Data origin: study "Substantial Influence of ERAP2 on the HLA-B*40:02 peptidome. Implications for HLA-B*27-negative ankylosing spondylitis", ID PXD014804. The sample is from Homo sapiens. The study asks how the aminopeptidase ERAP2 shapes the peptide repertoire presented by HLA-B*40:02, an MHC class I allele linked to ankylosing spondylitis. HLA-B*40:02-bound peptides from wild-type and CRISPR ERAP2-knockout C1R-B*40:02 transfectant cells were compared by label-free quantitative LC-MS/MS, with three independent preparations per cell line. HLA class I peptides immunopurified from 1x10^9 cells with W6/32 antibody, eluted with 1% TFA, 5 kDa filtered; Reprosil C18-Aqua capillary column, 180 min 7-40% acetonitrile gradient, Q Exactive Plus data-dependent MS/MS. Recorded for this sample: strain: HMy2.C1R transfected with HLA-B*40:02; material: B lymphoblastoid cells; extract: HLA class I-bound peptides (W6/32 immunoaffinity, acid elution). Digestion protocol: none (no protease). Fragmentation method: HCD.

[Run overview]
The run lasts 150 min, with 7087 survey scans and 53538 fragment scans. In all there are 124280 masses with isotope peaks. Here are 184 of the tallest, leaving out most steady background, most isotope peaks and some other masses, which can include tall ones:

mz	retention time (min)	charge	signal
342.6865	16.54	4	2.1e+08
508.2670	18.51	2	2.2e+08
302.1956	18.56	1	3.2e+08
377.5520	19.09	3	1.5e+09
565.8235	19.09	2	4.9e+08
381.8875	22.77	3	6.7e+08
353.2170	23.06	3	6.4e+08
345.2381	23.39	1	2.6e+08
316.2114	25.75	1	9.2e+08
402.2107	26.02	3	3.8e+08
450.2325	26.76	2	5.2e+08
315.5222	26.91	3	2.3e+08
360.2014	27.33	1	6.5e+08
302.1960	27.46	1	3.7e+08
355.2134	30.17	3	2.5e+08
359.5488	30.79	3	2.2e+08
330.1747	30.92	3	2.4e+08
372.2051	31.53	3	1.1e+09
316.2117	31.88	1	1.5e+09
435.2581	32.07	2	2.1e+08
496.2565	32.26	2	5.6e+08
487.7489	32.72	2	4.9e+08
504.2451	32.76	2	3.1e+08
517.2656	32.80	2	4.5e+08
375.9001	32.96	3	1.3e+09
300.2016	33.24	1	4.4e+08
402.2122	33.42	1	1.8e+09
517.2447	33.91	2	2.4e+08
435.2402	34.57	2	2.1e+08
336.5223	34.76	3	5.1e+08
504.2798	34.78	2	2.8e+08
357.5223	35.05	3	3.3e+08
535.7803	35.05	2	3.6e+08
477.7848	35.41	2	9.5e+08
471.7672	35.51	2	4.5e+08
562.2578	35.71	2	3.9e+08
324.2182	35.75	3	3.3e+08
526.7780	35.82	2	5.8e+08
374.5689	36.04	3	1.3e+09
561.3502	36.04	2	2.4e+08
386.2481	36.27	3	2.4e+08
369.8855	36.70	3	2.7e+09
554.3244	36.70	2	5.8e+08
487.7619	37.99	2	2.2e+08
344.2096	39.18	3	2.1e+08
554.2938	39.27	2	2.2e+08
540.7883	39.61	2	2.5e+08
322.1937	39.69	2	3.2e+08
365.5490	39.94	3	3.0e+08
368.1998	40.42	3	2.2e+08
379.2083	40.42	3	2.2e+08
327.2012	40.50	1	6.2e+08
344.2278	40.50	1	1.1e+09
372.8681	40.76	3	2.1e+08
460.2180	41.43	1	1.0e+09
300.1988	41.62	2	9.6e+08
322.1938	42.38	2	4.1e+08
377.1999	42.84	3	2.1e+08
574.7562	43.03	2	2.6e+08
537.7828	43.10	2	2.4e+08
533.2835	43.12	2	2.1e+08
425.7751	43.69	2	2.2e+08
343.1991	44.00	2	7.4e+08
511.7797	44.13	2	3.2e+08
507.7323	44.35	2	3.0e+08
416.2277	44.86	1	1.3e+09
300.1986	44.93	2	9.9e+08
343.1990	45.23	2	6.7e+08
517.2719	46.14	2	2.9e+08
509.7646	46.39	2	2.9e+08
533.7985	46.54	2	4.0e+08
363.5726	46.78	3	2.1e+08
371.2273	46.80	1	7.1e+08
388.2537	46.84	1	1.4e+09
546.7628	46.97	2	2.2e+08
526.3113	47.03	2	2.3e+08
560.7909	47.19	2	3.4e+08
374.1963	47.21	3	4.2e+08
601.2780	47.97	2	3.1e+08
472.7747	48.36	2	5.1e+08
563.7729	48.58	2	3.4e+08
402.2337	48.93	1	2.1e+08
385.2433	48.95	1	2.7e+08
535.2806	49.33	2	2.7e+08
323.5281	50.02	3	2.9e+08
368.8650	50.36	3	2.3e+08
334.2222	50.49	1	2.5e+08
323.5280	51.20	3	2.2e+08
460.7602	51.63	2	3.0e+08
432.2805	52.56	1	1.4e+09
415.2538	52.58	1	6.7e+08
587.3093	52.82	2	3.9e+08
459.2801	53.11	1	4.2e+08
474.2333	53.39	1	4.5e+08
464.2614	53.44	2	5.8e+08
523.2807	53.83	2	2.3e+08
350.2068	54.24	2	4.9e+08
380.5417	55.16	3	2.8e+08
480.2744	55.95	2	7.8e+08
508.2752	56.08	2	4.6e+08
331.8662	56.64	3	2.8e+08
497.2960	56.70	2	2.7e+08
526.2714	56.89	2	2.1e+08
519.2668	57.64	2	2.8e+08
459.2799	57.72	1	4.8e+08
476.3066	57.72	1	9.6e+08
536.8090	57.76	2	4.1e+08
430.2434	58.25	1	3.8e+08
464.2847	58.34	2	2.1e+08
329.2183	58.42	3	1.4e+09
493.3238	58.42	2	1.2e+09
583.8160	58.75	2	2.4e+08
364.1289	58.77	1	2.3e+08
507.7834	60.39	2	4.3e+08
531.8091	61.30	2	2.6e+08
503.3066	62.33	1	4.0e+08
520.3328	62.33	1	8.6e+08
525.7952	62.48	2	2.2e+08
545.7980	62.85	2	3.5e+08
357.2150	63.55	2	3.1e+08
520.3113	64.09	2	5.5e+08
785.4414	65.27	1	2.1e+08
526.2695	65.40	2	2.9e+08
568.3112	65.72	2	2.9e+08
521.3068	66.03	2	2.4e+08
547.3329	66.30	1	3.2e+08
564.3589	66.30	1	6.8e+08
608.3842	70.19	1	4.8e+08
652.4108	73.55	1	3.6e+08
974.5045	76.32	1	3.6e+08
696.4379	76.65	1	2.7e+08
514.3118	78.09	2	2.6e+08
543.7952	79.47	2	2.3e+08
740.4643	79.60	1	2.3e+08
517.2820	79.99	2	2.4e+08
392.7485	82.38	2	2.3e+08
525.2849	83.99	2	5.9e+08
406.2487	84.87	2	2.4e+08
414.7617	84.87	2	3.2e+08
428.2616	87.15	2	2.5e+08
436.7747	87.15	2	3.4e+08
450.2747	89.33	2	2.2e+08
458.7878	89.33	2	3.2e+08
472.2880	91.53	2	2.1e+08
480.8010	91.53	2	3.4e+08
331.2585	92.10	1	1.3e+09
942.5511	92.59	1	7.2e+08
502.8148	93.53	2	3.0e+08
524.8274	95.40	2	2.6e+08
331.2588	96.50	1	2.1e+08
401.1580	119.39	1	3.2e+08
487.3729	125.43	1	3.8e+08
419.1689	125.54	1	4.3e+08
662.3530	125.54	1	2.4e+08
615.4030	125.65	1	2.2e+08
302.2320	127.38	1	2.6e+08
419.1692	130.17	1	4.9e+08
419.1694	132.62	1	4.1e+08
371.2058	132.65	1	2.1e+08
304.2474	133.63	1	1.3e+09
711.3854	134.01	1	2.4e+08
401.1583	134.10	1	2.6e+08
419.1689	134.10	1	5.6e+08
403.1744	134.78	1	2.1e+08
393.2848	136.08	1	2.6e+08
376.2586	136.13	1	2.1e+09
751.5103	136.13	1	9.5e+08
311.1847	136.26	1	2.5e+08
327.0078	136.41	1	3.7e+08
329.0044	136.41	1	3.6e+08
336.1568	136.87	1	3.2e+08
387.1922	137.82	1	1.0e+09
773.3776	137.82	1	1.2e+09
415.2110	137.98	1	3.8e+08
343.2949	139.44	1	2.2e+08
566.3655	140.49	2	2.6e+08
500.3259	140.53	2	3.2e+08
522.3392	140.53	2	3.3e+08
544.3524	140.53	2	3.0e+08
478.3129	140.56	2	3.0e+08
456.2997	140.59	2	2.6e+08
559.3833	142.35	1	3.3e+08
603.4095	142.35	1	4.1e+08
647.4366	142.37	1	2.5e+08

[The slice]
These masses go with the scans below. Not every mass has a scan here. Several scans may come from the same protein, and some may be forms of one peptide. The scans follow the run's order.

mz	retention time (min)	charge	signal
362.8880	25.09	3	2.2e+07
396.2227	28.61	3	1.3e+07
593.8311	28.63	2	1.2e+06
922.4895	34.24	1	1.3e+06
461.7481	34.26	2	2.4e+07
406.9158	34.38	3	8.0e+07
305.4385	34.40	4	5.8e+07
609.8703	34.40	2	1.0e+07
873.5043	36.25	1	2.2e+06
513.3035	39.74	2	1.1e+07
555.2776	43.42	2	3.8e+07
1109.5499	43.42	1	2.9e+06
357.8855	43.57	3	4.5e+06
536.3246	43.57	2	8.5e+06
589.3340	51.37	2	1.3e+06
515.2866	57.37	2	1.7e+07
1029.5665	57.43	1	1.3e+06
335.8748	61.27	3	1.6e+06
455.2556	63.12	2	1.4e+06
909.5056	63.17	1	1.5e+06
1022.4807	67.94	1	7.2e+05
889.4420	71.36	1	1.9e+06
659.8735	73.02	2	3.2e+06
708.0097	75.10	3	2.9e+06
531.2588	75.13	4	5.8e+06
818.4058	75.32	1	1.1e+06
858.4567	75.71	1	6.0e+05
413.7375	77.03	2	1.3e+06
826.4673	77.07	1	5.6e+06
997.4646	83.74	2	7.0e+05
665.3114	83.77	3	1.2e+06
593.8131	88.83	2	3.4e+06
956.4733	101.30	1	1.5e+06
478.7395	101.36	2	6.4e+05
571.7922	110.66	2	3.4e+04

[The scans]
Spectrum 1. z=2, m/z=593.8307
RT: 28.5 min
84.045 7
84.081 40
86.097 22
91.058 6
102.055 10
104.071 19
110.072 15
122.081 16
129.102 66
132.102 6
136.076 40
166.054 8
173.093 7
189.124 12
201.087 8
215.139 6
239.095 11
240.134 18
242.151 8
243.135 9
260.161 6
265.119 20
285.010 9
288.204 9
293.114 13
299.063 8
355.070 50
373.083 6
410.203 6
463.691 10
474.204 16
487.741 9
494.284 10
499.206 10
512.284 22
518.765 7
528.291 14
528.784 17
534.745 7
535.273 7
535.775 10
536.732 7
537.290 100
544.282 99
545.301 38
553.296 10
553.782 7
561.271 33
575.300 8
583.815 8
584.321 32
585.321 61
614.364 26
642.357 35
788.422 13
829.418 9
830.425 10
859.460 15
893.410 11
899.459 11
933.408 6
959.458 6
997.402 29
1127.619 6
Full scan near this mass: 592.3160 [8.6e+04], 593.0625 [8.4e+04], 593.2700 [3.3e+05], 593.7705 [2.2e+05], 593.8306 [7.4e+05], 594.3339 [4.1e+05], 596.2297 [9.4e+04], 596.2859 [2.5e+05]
Ions assigned: 585.321 = parent-17^2 | 84.081 = immonium K-17 | 545.301 = y4 | 642.357 = b5 | 614.364 = a5 | 86.097 = immonium L/I | 528.291 = b8^2 | 899.459 = b7 | 102.055 = immonium E | 288.204 = y2 | 84.045 = immonium E-18 | 132.102 = y1
Ranking:
#1 REKIDQERL (moderate)

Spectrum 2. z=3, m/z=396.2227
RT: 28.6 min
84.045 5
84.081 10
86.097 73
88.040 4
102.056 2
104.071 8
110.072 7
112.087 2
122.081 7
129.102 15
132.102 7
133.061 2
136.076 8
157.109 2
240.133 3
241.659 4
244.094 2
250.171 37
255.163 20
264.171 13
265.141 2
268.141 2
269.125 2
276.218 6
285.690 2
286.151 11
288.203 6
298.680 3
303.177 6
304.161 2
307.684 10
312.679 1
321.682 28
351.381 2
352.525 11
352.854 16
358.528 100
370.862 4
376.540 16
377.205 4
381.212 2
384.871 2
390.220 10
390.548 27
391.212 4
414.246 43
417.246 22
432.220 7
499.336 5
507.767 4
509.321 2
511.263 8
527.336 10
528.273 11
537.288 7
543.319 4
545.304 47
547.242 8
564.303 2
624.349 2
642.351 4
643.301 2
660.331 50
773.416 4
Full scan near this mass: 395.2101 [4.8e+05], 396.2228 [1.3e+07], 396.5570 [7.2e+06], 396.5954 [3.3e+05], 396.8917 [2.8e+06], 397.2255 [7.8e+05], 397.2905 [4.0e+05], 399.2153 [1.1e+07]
Ions assigned: 86.097 = immonium L/I | 660.331 = y5 | 545.304 = y4 | 414.246 = b3 | 321.682 = b5^2 | 390.548 = parent-17^3 | 417.246 = y3 | 255.163 = b4-18^2 | 264.171 = b4^2 | 286.151 = b2 | 84.081 = immonium K-17 | 390.220 = parent-18^3 | 132.102 = y1 | 288.203 = y2 | 84.045 = immonium E-18 | 642.351 = b5 | 88.040 = immonium D | 773.416 = y6 | 102.056 = immonium E | 509.321 = b4-18 | 643.301 = y5-17 | 268.141 = b2-18 | 269.125 = b2-17 | 244.094 = internal DQ | 624.349 = b5-18 | 112.087 = immonium R-17 | 312.679 = b5-18^2
Ranking:
#1 REKIDQERL (very high)

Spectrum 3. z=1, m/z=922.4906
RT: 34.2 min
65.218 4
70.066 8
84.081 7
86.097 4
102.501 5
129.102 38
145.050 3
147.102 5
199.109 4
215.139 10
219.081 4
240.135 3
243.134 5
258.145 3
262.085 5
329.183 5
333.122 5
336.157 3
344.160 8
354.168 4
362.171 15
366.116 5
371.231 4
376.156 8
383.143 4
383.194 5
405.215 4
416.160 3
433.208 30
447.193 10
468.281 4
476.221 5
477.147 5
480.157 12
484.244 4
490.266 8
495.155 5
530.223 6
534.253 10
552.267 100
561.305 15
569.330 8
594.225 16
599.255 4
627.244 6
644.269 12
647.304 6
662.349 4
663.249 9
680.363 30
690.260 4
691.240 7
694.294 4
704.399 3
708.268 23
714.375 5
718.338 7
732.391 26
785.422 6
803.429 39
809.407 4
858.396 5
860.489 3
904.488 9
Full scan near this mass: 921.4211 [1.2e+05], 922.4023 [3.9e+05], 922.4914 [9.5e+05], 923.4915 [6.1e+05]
Ions assigned: 552.267 = y5 | 803.429 = b7 | 433.208 = internal PTYA | 680.363 = y6 | 732.391 = b6 | 362.171 = internal PTY | 215.139 = a2 | 534.253 = y5-18 | 904.488 = parent-18 | 490.266 = internal KPTY | 569.330 = b5 | 70.066 = immonium P | 344.160 = internal PTY-18 | 84.081 = immonium K-17 | 785.422 = b7-18 | 714.375 = b6-18 | 243.134 = b2 | 86.097 = immonium L/I | 468.281 = b4 | 662.349 = y6-18 | 371.231 = b3 | 354.168 = y3 | 199.109 = internal PT | 809.407 = y7 | 240.135 = internal EK-18 | 336.157 = y3-18 | 258.145 = internal EK | 704.399 = a6
Ranking:
#1 IEKPTYAT (very high)

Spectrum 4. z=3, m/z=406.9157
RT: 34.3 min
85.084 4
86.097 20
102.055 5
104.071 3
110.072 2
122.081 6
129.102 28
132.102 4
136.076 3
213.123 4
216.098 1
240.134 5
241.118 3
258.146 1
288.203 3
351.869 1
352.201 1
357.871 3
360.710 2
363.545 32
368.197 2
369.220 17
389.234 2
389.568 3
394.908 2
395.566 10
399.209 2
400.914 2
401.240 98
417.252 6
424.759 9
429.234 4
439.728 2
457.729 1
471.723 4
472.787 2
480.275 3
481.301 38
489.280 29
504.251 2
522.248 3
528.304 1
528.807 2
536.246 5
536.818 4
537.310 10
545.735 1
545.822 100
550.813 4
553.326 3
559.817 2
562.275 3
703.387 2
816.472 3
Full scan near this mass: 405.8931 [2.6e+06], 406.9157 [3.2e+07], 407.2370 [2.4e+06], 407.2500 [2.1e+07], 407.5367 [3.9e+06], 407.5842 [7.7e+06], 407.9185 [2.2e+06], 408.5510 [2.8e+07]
Ions assigned: 545.822 = y8^2 | 401.240 = parent-17^3 | 481.301 = y7^2 | 86.097 = immonium L/I | 537.310 = y8-17^2 | 102.055 = immonium E | 240.134 = b2-18 | 132.102 = y1 | 536.818 = y8-18^2 | 241.118 = b2-17 | 288.203 = y2 | 816.472 = y6-17 | 703.387 = y5-17 | 472.787 = y7-17^2 | 400.914 = parent-18^3 | 360.710 = y5^2 | 352.201 = y5-17^2 | 258.146 = b2
Ranking:
#1 KEKLFRERL (very high)

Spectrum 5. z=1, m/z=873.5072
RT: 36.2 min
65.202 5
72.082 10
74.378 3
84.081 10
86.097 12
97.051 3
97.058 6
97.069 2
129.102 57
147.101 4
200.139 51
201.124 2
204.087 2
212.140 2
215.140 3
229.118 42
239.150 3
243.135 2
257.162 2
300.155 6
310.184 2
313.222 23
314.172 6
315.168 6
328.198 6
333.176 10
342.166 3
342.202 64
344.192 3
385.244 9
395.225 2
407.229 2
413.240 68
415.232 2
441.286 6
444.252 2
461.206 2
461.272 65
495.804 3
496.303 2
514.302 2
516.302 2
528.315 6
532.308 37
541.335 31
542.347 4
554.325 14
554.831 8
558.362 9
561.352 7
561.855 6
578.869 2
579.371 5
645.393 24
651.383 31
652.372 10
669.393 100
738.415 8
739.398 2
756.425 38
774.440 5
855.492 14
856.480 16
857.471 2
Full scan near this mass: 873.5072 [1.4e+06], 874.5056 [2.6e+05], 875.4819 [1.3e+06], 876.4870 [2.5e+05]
Ions assigned: 669.393 = b6 | 413.240 = b4 | 461.272 = y4 | 342.202 = b3 | 200.139 = internal AK | 229.118 = b2 | 756.425 = b7 | 532.308 = y5 | 541.335 = b5 | 651.383 = b6-18 | 645.393 = y6 | 313.222 = internal IAK | 856.480 = parent-17 | 855.492 = parent-18 | 86.097 = immonium L/I | 652.372 = b6-17 | 72.082 = immonium V | 333.176 = y3 | 84.081 = immonium K-17 | 385.244 = a4 | 738.415 = b7-18 | 314.172 = internal EIA | 441.286 = internal IAKQ | 328.198 = internal AKQ | 315.168 = y3-18 | 774.440 = y7 | 344.192 = internal KQS | 215.140 = internal EI-28 | 243.135 = internal EI | 739.398 = b7-17 | 415.232 = internal AKQS | 201.124 = a2 | 257.162 = internal KQ | 514.302 = y5-18 | 395.225 = b4-18
Ranking:
#1 VEIAKQSV (very high)

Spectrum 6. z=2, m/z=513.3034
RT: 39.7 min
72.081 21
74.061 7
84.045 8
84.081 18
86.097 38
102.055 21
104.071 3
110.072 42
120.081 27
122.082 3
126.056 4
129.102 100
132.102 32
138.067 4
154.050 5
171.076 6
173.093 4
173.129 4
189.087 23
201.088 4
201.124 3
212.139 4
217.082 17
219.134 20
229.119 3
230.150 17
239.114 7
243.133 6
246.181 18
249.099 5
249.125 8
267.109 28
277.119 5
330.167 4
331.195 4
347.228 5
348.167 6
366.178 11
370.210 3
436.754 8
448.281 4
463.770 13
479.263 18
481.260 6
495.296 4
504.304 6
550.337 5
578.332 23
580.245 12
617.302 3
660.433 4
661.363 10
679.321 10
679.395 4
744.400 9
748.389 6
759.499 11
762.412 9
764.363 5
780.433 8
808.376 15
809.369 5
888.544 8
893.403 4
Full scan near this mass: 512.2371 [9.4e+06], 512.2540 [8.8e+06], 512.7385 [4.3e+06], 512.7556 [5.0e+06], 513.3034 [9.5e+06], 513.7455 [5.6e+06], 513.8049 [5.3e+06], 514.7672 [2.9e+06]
Ions assigned: 110.072 = immonium H | 86.097 = immonium L/I | 267.109 = b2 | 578.332 = b5 | 72.081 = immonium V | 102.055 = immonium E | 84.081 = immonium K-17 | 246.181 = y2 | 479.263 = b4 | 759.499 = y7 | 366.178 = b3 | 661.363 = b6-18 | 762.412 = b7-18 | 780.433 = b7 | 84.045 = immonium E-18 | 888.544 = y8 | 239.114 = a2 | 74.061 = immonium T | 504.304 = parent-18^2 | 348.167 = b3-18 | 347.228 = y3 | 249.099 = b2-18 | 550.337 = a5 | 660.433 = y6 | 448.281 = y4
Ranking:
#1 HEVLVTTKV (very high)

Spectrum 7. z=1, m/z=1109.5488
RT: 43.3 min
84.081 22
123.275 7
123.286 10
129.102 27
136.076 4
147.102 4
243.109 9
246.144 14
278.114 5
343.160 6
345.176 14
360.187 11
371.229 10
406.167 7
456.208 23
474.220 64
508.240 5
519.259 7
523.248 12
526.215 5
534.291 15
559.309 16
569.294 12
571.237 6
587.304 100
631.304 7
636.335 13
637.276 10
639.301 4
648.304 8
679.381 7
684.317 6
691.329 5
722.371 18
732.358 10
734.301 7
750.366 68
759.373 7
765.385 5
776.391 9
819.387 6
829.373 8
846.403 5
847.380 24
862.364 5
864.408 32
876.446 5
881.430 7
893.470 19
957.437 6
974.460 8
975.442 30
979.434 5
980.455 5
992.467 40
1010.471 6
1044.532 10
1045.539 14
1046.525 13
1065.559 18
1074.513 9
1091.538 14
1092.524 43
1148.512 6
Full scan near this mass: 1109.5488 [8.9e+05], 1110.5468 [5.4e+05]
Ions assigned: 587.304 = b5 | 750.366 = b6 | 474.220 = b4 | 1092.524 = parent-17 | 992.467 = b8 | 864.408 = b7 | 975.442 = b8-17 | 847.380 = b7-17 | 456.208 = b4-18 | 84.081 = immonium K-17 | 893.470 = y7 | 722.371 = a6 | 559.309 = a5 | 534.291 = internal KEIY | 1091.538 = parent-18 | 246.144 = y2 | 345.176 = b3 | 636.335 = y5 | 523.248 = y4 | 569.294 = b5-18 | 360.187 = y3 | 371.229 = internal KEI | 732.358 = b6-18 | 243.109 = internal NQ | 974.460 = b8-18 | 519.259 = internal IYNQ | 876.446 = y7-17 | 278.114 = internal YN | 846.403 = b7-18 | 136.076 = immonium Y
Ranking:
#1 SEKEIYNQV (very high)

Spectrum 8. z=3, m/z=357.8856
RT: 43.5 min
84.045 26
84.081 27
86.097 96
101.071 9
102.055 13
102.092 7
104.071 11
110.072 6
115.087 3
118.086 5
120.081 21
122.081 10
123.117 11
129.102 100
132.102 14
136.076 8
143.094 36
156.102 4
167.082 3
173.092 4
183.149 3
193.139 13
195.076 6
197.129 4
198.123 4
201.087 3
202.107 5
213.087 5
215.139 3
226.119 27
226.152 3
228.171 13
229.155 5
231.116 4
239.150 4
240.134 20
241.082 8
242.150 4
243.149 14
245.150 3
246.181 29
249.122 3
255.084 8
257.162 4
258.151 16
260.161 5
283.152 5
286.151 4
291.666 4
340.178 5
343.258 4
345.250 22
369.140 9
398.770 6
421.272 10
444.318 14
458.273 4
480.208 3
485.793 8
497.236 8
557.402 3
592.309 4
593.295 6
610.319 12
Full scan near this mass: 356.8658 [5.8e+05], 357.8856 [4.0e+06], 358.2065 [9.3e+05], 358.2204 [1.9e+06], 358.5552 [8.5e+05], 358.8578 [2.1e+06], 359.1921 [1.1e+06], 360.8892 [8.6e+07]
Ions assigned: 86.097 = immonium L/I | 246.181 = y2 | 84.081 = immonium K-17 | 84.045 = immonium E-18 | 345.250 = y3 | 444.318 = y4 | 228.171 = y2-18 | 102.055 = a1 | 610.319 = b5-18 | 369.140 = b3-18 | 101.071 = immonium Q | 497.236 = b4-18 | 241.082 = b2-18 | 398.770 = y7-17^2 | 118.086 = y1 | 229.155 = y2-17 | 249.122 = b4-18^2 | 557.402 = y5
Ranking:
#1 EEQKIVVKV (very high)

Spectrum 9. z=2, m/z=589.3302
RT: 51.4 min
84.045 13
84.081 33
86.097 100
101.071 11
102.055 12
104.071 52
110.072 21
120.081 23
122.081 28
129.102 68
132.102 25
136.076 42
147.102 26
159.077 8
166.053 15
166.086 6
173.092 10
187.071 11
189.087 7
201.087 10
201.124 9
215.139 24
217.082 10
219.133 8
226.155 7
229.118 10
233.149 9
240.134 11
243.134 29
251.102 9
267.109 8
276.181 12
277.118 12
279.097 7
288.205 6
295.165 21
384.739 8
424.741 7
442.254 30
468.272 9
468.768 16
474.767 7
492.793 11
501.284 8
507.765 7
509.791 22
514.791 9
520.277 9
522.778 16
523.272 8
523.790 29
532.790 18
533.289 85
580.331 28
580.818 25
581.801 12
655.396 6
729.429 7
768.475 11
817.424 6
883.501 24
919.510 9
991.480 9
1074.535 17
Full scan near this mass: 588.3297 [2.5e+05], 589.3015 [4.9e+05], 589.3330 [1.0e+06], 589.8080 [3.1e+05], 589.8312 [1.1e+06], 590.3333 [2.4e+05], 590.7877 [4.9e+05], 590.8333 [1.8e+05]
Ions assigned: 86.097 = immonium L/I | 136.076 = immonium Y | 84.081 = immonium K-17 | 442.254 = b7^2 | 523.790 = b8^2 | 243.134 = b2 | 580.331 = parent-18^2 | 580.818 = parent-17^2 | 132.102 = y1 | 215.139 = a2 | 883.501 = b7 | 295.165 = y2 | 532.790 = y8^2 | 84.045 = immonium E-18 | 102.055 = immonium E | 768.475 = b6 | 101.071 = immonium Q | 468.272 = y7^2 | 523.272 = y4 | 384.739 = b6^2 | 655.396 = b5
Ranking:
#1 IERKQLDYL (very high)

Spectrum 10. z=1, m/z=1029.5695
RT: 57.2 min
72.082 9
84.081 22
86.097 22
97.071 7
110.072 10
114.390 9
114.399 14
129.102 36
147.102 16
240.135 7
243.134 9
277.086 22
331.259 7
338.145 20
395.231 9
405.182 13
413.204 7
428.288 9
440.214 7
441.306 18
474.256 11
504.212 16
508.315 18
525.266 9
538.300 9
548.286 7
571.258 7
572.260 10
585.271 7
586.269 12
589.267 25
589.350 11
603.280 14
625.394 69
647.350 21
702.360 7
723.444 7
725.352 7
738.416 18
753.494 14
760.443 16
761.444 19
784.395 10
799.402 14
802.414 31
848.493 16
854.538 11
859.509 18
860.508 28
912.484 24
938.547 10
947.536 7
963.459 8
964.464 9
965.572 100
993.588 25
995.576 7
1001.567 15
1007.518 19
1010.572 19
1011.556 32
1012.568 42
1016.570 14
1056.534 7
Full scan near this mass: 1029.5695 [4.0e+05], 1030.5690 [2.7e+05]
Ions assigned: 965.572 = parent-64 | 625.394 = y6 | 1011.556 = parent-18 | 589.267 = b5 | 912.484 = b8 | 277.086 = b2 | 86.097 = immonium L/I | 84.081 = immonium K-17 | 441.306 = y4 | 508.315 = internal PSPLL | 848.493 = b8-64 | 753.494 = y7 | 799.402 = b7 | 405.182 = b3 | 395.231 = internal PSPL | 72.082 = immonium V | 525.266 = b5-64 | 571.258 = b5-18
Ranking:
#1 M(ox)EKPSPLLV (very high)

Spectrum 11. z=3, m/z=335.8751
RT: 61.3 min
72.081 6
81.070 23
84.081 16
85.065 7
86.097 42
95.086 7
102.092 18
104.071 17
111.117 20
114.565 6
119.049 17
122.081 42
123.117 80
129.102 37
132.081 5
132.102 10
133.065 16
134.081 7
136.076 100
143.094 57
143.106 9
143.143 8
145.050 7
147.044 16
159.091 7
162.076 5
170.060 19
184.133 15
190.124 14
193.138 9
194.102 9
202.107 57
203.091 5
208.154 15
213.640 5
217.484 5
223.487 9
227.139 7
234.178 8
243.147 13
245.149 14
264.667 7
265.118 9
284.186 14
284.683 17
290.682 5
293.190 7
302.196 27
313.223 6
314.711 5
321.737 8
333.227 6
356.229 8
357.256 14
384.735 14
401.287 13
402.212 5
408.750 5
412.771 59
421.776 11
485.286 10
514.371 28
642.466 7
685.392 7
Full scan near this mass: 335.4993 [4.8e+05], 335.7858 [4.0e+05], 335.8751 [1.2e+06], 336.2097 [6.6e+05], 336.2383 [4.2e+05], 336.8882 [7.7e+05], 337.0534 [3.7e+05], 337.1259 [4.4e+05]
Ions assigned: 136.076 = immonium Y | 412.771 = y7-18^2 | 86.097 = immonium L/I | 514.371 = y4 | 84.081 = immonium K-17 | 357.256 = y6^2 | 401.287 = y3 | 421.776 = y7^2 | 132.102 = y1 | 265.118 = a2 | 321.737 = y5^2 | 642.466 = y5 | 313.223 = y5-17^2
Ranking:
#1 YEAKLRLL (very high)

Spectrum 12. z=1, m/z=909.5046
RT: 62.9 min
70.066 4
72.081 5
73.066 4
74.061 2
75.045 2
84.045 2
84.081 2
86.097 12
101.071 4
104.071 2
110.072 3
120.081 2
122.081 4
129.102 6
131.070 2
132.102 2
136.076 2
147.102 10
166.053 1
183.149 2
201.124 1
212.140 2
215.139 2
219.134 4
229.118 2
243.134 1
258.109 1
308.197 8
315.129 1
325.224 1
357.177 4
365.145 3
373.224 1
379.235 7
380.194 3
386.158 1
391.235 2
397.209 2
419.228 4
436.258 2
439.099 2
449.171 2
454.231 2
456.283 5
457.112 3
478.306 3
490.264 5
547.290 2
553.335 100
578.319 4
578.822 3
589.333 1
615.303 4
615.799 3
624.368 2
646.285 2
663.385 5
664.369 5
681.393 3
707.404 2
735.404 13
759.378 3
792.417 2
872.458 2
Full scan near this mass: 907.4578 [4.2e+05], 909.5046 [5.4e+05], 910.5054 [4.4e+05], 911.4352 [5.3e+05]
Ions assigned: 553.335 = y6 | 735.404 = b7 | 86.097 = immonium L/I | 308.197 = internal PPL | 379.235 = internal PPLA | 664.369 = b6 | 456.283 = y5 | 72.081 = immonium V | 70.066 = immonium P | 101.071 = immonium Q | 357.177 = b3 | 681.393 = y7 | 229.118 = b2 | 792.417 = b8 | 436.258 = internal QPPL | 454.231 = b4 | 84.045 = immonium E-18 | 707.404 = a7 | 258.109 = internal EQ | 201.124 = a2
Ranking:
#1 VEQPPLAGV (very high)

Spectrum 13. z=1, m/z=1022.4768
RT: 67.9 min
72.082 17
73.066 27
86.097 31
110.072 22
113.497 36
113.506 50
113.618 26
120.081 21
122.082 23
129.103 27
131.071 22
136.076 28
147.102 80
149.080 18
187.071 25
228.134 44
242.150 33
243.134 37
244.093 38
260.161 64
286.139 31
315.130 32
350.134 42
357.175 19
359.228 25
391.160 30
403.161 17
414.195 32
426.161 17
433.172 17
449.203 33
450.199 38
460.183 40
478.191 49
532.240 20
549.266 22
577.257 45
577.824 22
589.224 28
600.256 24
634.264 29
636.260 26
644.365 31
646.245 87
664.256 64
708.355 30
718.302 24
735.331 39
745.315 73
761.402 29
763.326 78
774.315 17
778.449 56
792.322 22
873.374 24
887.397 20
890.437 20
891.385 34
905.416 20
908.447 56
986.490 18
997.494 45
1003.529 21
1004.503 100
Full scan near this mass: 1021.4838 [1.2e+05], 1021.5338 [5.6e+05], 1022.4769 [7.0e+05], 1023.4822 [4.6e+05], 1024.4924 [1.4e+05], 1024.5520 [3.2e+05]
Ions assigned: 646.245 = b7-18 | 763.326 = b8 | 745.315 = b8-18 | 664.256 = b7 | 260.161 = y2 | 478.191 = b5 | 350.134 = internal YGE | 460.183 = b5-18 | 735.331 = a8 | 244.093 = b3 | 450.199 = a5 | 891.385 = b9 | 449.203 = internal YGEV | 242.150 = y2-18 | 414.195 = internal GEVQ | 315.130 = b4 | 286.139 = internal GEV | 86.097 = immonium L/I | 708.355 = y6 | 136.076 = immonium Y | 636.260 = a7 | 187.071 = b2 | 359.228 = y3 | 873.374 = b9-18 | 357.175 = internal EVQ | 72.082 = immonium V
Ranking:
#1 GEGAYGEVQL (very high)

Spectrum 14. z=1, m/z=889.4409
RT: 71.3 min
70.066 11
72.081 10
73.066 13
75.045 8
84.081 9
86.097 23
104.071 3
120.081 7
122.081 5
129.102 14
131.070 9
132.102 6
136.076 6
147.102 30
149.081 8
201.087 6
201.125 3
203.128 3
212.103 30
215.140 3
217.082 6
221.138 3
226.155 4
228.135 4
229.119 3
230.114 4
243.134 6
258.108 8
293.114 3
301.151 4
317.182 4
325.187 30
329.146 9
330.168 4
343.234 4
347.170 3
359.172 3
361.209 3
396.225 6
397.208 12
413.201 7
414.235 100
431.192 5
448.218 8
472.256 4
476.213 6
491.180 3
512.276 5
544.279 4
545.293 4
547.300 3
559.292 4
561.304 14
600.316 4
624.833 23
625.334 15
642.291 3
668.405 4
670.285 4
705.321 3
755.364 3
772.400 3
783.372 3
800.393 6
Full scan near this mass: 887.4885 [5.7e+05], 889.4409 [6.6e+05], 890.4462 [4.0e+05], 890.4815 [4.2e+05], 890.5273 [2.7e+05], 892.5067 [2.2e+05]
Ions assigned: 414.235 = y4 | 325.187 = internal PNL | 86.097 = immonium L/I | 561.304 = y5 | 397.208 = y4-17 | 70.066 = immonium P | 329.146 = b4 | 448.218 = a5 | 258.108 = b3 | 120.081 = immonium F | 476.213 = b5 | 201.087 = b2 | 396.225 = y4-18 | 800.393 = b8 | 472.256 = internal FPNL | 317.182 = y3 | 301.151 = a4 | 544.279 = y5-17 | 670.285 = b7-17 | 230.114 = a3 | 772.400 = a8 | 359.172 = internal FPN | 783.372 = b8-17
Ranking:
#1 AEGAFPNLA (very high)

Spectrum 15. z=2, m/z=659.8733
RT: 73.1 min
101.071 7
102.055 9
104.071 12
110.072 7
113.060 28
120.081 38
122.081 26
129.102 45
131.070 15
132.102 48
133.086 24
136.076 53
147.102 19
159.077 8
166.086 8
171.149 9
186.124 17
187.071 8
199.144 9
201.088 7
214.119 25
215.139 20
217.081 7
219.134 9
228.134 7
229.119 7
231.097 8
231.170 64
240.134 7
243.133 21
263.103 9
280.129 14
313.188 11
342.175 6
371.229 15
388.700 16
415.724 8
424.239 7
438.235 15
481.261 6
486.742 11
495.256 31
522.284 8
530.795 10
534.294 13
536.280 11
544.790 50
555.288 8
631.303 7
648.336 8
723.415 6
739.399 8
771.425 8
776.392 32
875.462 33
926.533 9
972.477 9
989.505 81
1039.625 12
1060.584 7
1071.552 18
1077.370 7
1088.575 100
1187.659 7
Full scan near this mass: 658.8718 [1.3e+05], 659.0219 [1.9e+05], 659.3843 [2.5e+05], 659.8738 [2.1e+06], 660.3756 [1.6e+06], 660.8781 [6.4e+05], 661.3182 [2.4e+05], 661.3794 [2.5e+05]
Ions assigned: 1088.575 = b9 | 989.505 = b8 | 231.170 = y2 | 136.076 = immonium Y | 544.790 = b9^2 | 132.102 = y1 | 875.462 = b7 | 776.392 = b6 | 495.256 = b8^2 | 214.119 = internal VN | 243.133 = internal EI | 215.139 = internal EI-28 | 1071.552 = b9-17 | 186.124 = internal VN-28 | 388.700 = b6^2 | 371.229 = b3 | 438.235 = b7^2 | 534.294 = b4 | 536.280 = b9-17^2 | 313.188 = internal VNV | 486.742 = b8-17^2 | 171.149 = internal VV-28 | 972.477 = b8-17 | 199.144 = internal VV | 102.055 = immonium E | 648.336 = b5 | 228.134 = internal QV | 240.134 = b2-18 | 1060.584 = a9 | 101.071 = immonium Q | 631.303 = b5-17 | 342.175 = internal NQV
Ranking:
#1 KEIYNQVNVVL (very high)

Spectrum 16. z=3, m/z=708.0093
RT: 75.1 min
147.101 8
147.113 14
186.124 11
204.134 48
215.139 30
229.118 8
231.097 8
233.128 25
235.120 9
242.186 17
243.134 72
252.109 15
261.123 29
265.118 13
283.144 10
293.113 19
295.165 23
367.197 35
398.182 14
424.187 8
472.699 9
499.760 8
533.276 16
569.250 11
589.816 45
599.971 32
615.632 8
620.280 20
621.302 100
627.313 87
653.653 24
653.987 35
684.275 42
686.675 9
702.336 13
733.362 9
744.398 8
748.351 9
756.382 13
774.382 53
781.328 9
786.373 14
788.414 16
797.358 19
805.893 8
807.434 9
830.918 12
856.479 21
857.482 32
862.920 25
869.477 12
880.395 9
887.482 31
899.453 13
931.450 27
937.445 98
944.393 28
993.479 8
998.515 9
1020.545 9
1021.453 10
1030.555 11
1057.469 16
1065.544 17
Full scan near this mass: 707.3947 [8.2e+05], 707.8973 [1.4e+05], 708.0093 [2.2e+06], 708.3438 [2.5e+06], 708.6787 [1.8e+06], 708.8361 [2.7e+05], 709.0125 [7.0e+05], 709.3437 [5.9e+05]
Ions assigned: 621.302 = y15^3 | 937.445 = y7 | 627.313 = y5 | 774.382 = y6 | 204.134 = y2 | 589.816 = y9^2 | 367.197 = y3 | 653.987 = y16^3+i | 261.123 = b2 | 944.393 = b8 | 931.450 = y15^2 | 862.920 = y14^2 | 233.128 = a2 | 653.653 = y16^3 | 242.186 = internal LK | 1065.544 = y8 | 1057.469 = b9 | 533.276 = y8^2 | 252.109 = internal HN | 147.113 = y1 | 398.182 = b3 | 899.453 = y15-64^2 | 702.336 = parent-17^3 | 830.918 = y14-64^2 | 569.250 = b5 | 186.124 = y2-18 | 235.120 = internal PH | 472.699 = b8^2 | 686.675 = parent-64^3 | 748.351 = b12^2 | 880.395 = b8-64 | 424.187 = internal PYY | 805.893 = y13^2 | 993.479 = b9-64 | 229.118 = internal ID
Ranking:
#1 YPHNGM(ox)IDLKYFPYYGK (very high)

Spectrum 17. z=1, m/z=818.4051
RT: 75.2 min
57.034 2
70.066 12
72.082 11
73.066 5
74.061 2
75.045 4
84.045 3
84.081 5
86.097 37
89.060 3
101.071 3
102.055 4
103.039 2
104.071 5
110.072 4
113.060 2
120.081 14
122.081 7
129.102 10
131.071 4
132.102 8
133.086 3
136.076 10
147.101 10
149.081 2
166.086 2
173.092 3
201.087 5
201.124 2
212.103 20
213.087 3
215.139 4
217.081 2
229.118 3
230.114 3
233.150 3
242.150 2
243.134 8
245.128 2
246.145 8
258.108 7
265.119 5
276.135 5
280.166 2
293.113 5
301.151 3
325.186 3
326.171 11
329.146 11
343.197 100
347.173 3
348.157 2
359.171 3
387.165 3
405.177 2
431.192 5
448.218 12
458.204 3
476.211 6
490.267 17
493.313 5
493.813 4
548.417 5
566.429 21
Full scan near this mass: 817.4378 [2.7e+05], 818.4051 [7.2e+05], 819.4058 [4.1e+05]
Compared with scan 14, the neutral mass is about 71.04 Da lighter. The peaks in common include that scan's b2, b3, b4 and b5. Moved by the same mass: scan 14's y3 to 246.145 (y2 here), y4 to 343.197 (y3 here), y5 to 490.267 (y4 here).
Ions assigned: 343.197 = y3 | 86.097 = immonium L/I | 212.103 = internal PN | 490.267 = y4 | 120.081 = immonium F | 70.066 = immonium P | 448.218 = a5 | 329.146 = b4 | 132.102 = y1 | 246.145 = y2 | 258.108 = b3 | 476.211 = b5 | 201.087 = b2 | 276.135 = internal GAF | 102.055 = immonium E | 359.171 = internal FPN | 84.045 = immonium E-18 | 325.186 = y3-18 | 301.151 = a4 | 230.114 = a3 | 458.204 = b5-18 | 173.092 = a2 | 405.177 = internal EGAF | 245.128 = internal FP
Ranking:
#1 AEGAFPNL (very high)

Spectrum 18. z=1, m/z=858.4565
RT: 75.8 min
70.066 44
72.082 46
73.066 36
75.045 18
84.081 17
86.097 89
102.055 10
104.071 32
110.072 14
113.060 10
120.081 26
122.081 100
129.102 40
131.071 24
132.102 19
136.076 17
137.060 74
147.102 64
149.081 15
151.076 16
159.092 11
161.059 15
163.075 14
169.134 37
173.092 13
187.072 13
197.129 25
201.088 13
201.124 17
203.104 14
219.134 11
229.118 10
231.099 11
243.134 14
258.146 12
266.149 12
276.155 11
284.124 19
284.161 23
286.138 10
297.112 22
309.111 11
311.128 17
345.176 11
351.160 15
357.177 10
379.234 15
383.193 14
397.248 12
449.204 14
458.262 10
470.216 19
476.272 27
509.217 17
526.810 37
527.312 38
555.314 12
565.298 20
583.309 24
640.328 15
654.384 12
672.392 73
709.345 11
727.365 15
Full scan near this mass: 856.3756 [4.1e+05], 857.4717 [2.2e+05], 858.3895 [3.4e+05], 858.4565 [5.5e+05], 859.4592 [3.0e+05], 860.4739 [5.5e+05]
Ions assigned: 86.097 = immonium L/I | 672.392 = y7 | 72.082 = immonium V | 70.066 = immonium P | 476.272 = y5 | 583.309 = b6 | 284.161 = internal PVS | 565.298 = b6-18 | 132.102 = y1 | 284.124 = b3 | 201.124 = y2-18 | 727.365 = b8 | 640.328 = b7 | 383.193 = b4 | 187.072 = b2 | 555.314 = a6 | 397.248 = internal PVSL | 266.149 = internal PVS-18 | 258.146 = y3-18 | 654.384 = y7-18 | 219.134 = y2 | 276.155 = y3 | 709.345 = b8-18 | 345.176 = internal SLGS | 458.262 = y5-18 | 102.055 = immonium E
Ranking:
#1 GEPVSLGSL (very high)

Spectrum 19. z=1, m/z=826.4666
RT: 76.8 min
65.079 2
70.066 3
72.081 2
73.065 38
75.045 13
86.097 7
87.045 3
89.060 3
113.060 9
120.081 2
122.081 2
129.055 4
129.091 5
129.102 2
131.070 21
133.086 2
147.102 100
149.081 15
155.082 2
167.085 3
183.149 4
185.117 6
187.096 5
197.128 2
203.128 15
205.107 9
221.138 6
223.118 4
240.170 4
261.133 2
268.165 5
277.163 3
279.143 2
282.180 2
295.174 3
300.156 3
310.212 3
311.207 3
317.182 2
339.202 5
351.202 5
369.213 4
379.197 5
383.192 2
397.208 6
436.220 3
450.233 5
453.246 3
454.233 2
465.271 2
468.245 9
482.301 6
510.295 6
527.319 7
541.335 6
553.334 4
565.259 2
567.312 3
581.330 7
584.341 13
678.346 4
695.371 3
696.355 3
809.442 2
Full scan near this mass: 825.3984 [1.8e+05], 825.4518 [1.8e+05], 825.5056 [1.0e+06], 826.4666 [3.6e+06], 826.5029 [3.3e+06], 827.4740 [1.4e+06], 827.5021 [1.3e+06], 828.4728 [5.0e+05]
Ions assigned: 584.341 = y6 | 527.319 = y5 | 581.330 = b6 | 86.097 = immonium L/I | 482.301 = a5 | 510.295 = b5 | 397.208 = b4 | 379.197 = b4-18 | 369.213 = a4 | 553.334 = a6 | 678.346 = b7-17 | 696.355 = y7-17 | 70.066 = immonium P | 567.312 = y6-17 | 300.156 = b3 | 695.371 = b7 | 317.182 = y3 | 809.442 = parent-17
Ranking:
#1 IEGPIANL (very high)

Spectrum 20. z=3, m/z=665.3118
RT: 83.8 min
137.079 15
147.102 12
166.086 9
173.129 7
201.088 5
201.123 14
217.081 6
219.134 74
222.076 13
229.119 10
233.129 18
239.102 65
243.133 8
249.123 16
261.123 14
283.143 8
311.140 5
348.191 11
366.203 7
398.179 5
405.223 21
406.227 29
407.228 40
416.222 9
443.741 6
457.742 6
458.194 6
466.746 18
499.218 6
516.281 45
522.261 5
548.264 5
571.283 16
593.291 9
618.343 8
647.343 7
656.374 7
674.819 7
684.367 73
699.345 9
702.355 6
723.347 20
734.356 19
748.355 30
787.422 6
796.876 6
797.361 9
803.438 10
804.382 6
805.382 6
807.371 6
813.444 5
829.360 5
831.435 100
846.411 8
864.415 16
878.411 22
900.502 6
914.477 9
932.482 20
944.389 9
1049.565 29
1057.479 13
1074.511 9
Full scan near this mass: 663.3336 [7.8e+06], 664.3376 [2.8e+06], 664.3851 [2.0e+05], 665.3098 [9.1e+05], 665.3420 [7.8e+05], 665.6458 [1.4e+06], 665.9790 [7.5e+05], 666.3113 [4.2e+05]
Relative to scan 16, the neutral mass is about 128.09 Da lighter. Recurring here: that scan's b2, b3, b8, b9 and b12^2. Shifted by that mass: that scan's y3 to 239.102 (y2 here), y5 to 499.218 (y4 here).
Ions assigned: 239.102 = y2 | 748.355 = b12^2 | 878.411 = b14^2 | 233.129 = a2 | 261.123 = b2 | 1057.479 = b9 | 593.291 = b10^2 | 944.389 = b8 | 674.819 = b11^2 | 499.218 = y4 | 796.876 = b13^2 | 398.179 = b3 | 829.360 = b7
Ranking:
#1 YPHNGM(ox)IDLKYFPYYG (very high)

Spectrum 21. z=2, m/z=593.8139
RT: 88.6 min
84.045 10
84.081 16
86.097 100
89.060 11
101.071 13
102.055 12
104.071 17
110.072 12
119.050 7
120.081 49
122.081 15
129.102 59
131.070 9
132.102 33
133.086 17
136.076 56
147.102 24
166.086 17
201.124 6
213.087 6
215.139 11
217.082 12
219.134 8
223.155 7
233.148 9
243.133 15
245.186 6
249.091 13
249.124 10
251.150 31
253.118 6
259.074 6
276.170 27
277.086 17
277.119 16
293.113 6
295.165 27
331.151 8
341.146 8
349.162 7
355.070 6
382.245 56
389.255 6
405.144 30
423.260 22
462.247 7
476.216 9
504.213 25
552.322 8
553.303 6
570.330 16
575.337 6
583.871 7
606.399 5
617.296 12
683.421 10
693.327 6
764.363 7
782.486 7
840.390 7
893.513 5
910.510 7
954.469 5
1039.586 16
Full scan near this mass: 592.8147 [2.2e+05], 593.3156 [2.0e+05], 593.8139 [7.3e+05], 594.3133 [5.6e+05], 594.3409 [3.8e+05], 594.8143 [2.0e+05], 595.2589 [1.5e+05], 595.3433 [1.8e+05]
Ions assigned: 86.097 = immonium L/I | 136.076 = immonium Y | 120.081 = immonium F | 132.102 = y1 | 405.144 = b3 | 276.170 = internal FK | 295.165 = y2 | 504.213 = b4 | 423.260 = y3 | 277.086 = b2 | 570.330 = y4 | 1039.586 = y8 | 84.081 = immonium K-17 | 249.091 = a2 | 101.071 = immonium Q | 617.296 = b5 | 102.055 = immonium E | 84.045 = immonium E-18 | 476.216 = a4 | 552.322 = y4-18 | 341.146 = b3-64 | 782.486 = y6 | 764.363 = b6 | 259.074 = b2-18 | 553.303 = y4-17 | 213.087 = b2-64 | 389.255 = internal IFK | 893.513 = y7-17
Ranking:
#1 M(ox)EQVIFKYL (very high)

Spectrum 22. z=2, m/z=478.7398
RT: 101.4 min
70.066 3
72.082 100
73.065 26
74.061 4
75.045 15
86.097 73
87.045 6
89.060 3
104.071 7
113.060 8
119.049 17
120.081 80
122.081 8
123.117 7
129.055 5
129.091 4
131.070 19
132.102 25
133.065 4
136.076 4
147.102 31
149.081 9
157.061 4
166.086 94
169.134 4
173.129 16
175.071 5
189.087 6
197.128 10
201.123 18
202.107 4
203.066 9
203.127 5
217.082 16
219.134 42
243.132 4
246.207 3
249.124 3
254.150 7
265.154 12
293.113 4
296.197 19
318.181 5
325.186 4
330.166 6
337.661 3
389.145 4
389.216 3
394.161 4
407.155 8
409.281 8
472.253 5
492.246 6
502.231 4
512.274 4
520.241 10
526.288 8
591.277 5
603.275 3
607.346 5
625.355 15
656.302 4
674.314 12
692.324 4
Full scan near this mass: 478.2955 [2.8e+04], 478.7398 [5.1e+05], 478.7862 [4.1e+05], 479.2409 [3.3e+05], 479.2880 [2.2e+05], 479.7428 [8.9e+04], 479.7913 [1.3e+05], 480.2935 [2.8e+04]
Ions assigned: 72.082 = immonium V | 166.086 = y1 | 120.081 = immonium F | 86.097 = immonium L/I | 201.123 = internal TV | 173.129 = internal TV-28 | 265.154 = y2 | 674.314 = b7-18 | 520.241 = b5 | 203.066 = b2 | 407.155 = b4 | 492.246 = a5 | 175.071 = a2 | 318.181 = internal FGL | 591.277 = b6 | 607.346 = y6 | 502.231 = b5-18 | 692.324 = b7 | 389.145 = b4-18 | 74.061 = immonium T | 389.216 = internal FGLA
Ranking:
#1 SDFGLATVF (very high)

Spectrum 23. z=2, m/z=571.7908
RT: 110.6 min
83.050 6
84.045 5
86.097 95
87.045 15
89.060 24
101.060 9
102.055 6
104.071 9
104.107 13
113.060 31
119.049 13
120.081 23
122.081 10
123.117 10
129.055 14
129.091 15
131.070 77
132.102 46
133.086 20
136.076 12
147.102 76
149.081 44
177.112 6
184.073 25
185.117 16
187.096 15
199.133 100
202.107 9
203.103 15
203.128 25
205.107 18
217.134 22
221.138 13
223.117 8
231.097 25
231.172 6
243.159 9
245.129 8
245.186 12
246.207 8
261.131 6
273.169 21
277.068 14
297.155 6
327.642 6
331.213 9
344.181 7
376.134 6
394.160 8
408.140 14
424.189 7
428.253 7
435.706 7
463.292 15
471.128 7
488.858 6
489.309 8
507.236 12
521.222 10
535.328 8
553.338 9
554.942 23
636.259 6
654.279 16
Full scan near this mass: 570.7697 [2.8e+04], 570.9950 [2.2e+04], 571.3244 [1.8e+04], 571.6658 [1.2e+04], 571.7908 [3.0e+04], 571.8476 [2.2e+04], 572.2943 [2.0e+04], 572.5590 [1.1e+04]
Ions assigned: 86.097 = immonium L/I | 132.102 = y1 | 231.097 = b2 | 120.081 = immonium F | 654.279 = b5 | 203.103 = a2 | 245.186 = y2 | 136.076 = immonium Y | 394.160 = b3 | 489.309 = y4 | 424.189 = internal YLM(ox) | 102.055 = immonium E | 84.045 = immonium E-18
Ranking:
#1 TEYLM(ox)PFLL (high)

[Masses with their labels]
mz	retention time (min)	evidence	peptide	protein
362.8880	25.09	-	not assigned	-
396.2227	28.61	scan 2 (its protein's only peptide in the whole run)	REKIDQERL	CCDC9 (rests on one peptide)
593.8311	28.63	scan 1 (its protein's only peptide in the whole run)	REKIDQERL (uncertain)	CCDC9, if the peptide is right (rests on one peptide)
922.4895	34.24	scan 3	IEKPTYAT	ACTR3
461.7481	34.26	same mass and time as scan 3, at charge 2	IEKPTYAT	ACTR3
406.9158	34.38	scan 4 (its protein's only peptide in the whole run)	KEKLFRERL	BRMS1 (rests on one peptide)
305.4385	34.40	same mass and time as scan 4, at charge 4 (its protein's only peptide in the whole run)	KEKLFRERL	BRMS1 (rests on one peptide)
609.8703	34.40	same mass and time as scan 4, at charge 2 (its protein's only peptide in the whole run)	KEKLFRERL	BRMS1 (rests on one peptide)
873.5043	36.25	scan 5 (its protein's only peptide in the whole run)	VEIAKQSV	SKP1 (rests on one peptide)
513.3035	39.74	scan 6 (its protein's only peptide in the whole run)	HEVLVTTKV	DHX40 (rests on one peptide)
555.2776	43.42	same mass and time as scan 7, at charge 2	SEKEIYNQV	CYRIB
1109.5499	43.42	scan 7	SEKEIYNQV	CYRIB
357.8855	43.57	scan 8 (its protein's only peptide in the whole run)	EEQKIVVKV	RPL34 (rests on one peptide)
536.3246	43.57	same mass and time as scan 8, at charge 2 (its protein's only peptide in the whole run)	EEQKIVVKV	RPL34 (rests on one peptide)
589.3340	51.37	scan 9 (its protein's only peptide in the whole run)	IERKQLDYL	VRK2 (rests on one peptide)
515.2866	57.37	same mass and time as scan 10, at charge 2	M(ox)EKPSPLLV	G3BP1 (or a close relative)
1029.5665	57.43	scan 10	M(ox)EKPSPLLV	G3BP1 (or a close relative)
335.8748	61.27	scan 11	YEAKLRLL	RSL1D1
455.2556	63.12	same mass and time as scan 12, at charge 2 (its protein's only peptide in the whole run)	VEQPPLAGV	NFATC2 (rests on one peptide)
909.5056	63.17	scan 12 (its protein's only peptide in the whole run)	VEQPPLAGV	NFATC2 (rests on one peptide)
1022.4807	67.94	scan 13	GEGAYGEVQL	CHEK1
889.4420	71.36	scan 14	AEGAFPNLA	IER2
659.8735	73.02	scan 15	KEIYNQVNVVL	CYRIB
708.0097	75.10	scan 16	YPHNGM(ox)IDLKYFPYYGK	ATP1B3
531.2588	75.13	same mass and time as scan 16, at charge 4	YPHNGM(ox)IDLKYFPYYGK	ATP1B3
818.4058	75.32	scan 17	AEGAFPNL	IER2
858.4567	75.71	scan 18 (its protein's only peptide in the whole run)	GEPVSLGSL	GPX1 (rests on one peptide)
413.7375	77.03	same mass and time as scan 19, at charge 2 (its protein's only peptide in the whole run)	IEGPIANL	CFAP36 (rests on one peptide)
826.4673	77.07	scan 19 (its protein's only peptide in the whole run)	IEGPIANL	CFAP36 (rests on one peptide)
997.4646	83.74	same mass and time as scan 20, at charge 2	YPHNGM(ox)IDLKYFPYYG	ATP1B3
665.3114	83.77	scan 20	YPHNGM(ox)IDLKYFPYYG	ATP1B3
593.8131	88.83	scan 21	M(ox)EQVIFKYL	ACTR3
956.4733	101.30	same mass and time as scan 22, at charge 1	SDFGLATVF	CHEK1
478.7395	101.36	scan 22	SDFGLATVF	CHEK1
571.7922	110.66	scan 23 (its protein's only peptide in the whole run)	TEYLM(ox)PFLL	TMEM234 (rests on one peptide)

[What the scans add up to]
- Scans 3 and 21: 2 peptides of Actin-related protein 3 (ACTR3, P61158). These scans cover residues 67-74 and 93-101 of its 418 residues.
- Scans 7 and 15: 2 peptides of CYFIP-related Rac1 interactor B (CYRIB, Q9NUQ9). These scans cover residues 31-43 of its 324 residues.
- Scans 13 and 22: 2 peptides of Serine/threonine-protein kinase Chk1 (CHEK1, O14757). These scans cover residues 16-25 and 147-155 of its 476 residues.
- Scans 14 and 17: 2 peptides of Immediate early response gene 2 protein (IER2, Q9BTL4). These scans cover residues 167-175 of its 223 residues.
- Scans 16 and 20: 2 peptides of Sodium/potassium-transporting ATPase subunit beta-3 (ATP1B3, P54709). These scans cover residues 204-220 of its 279 residues.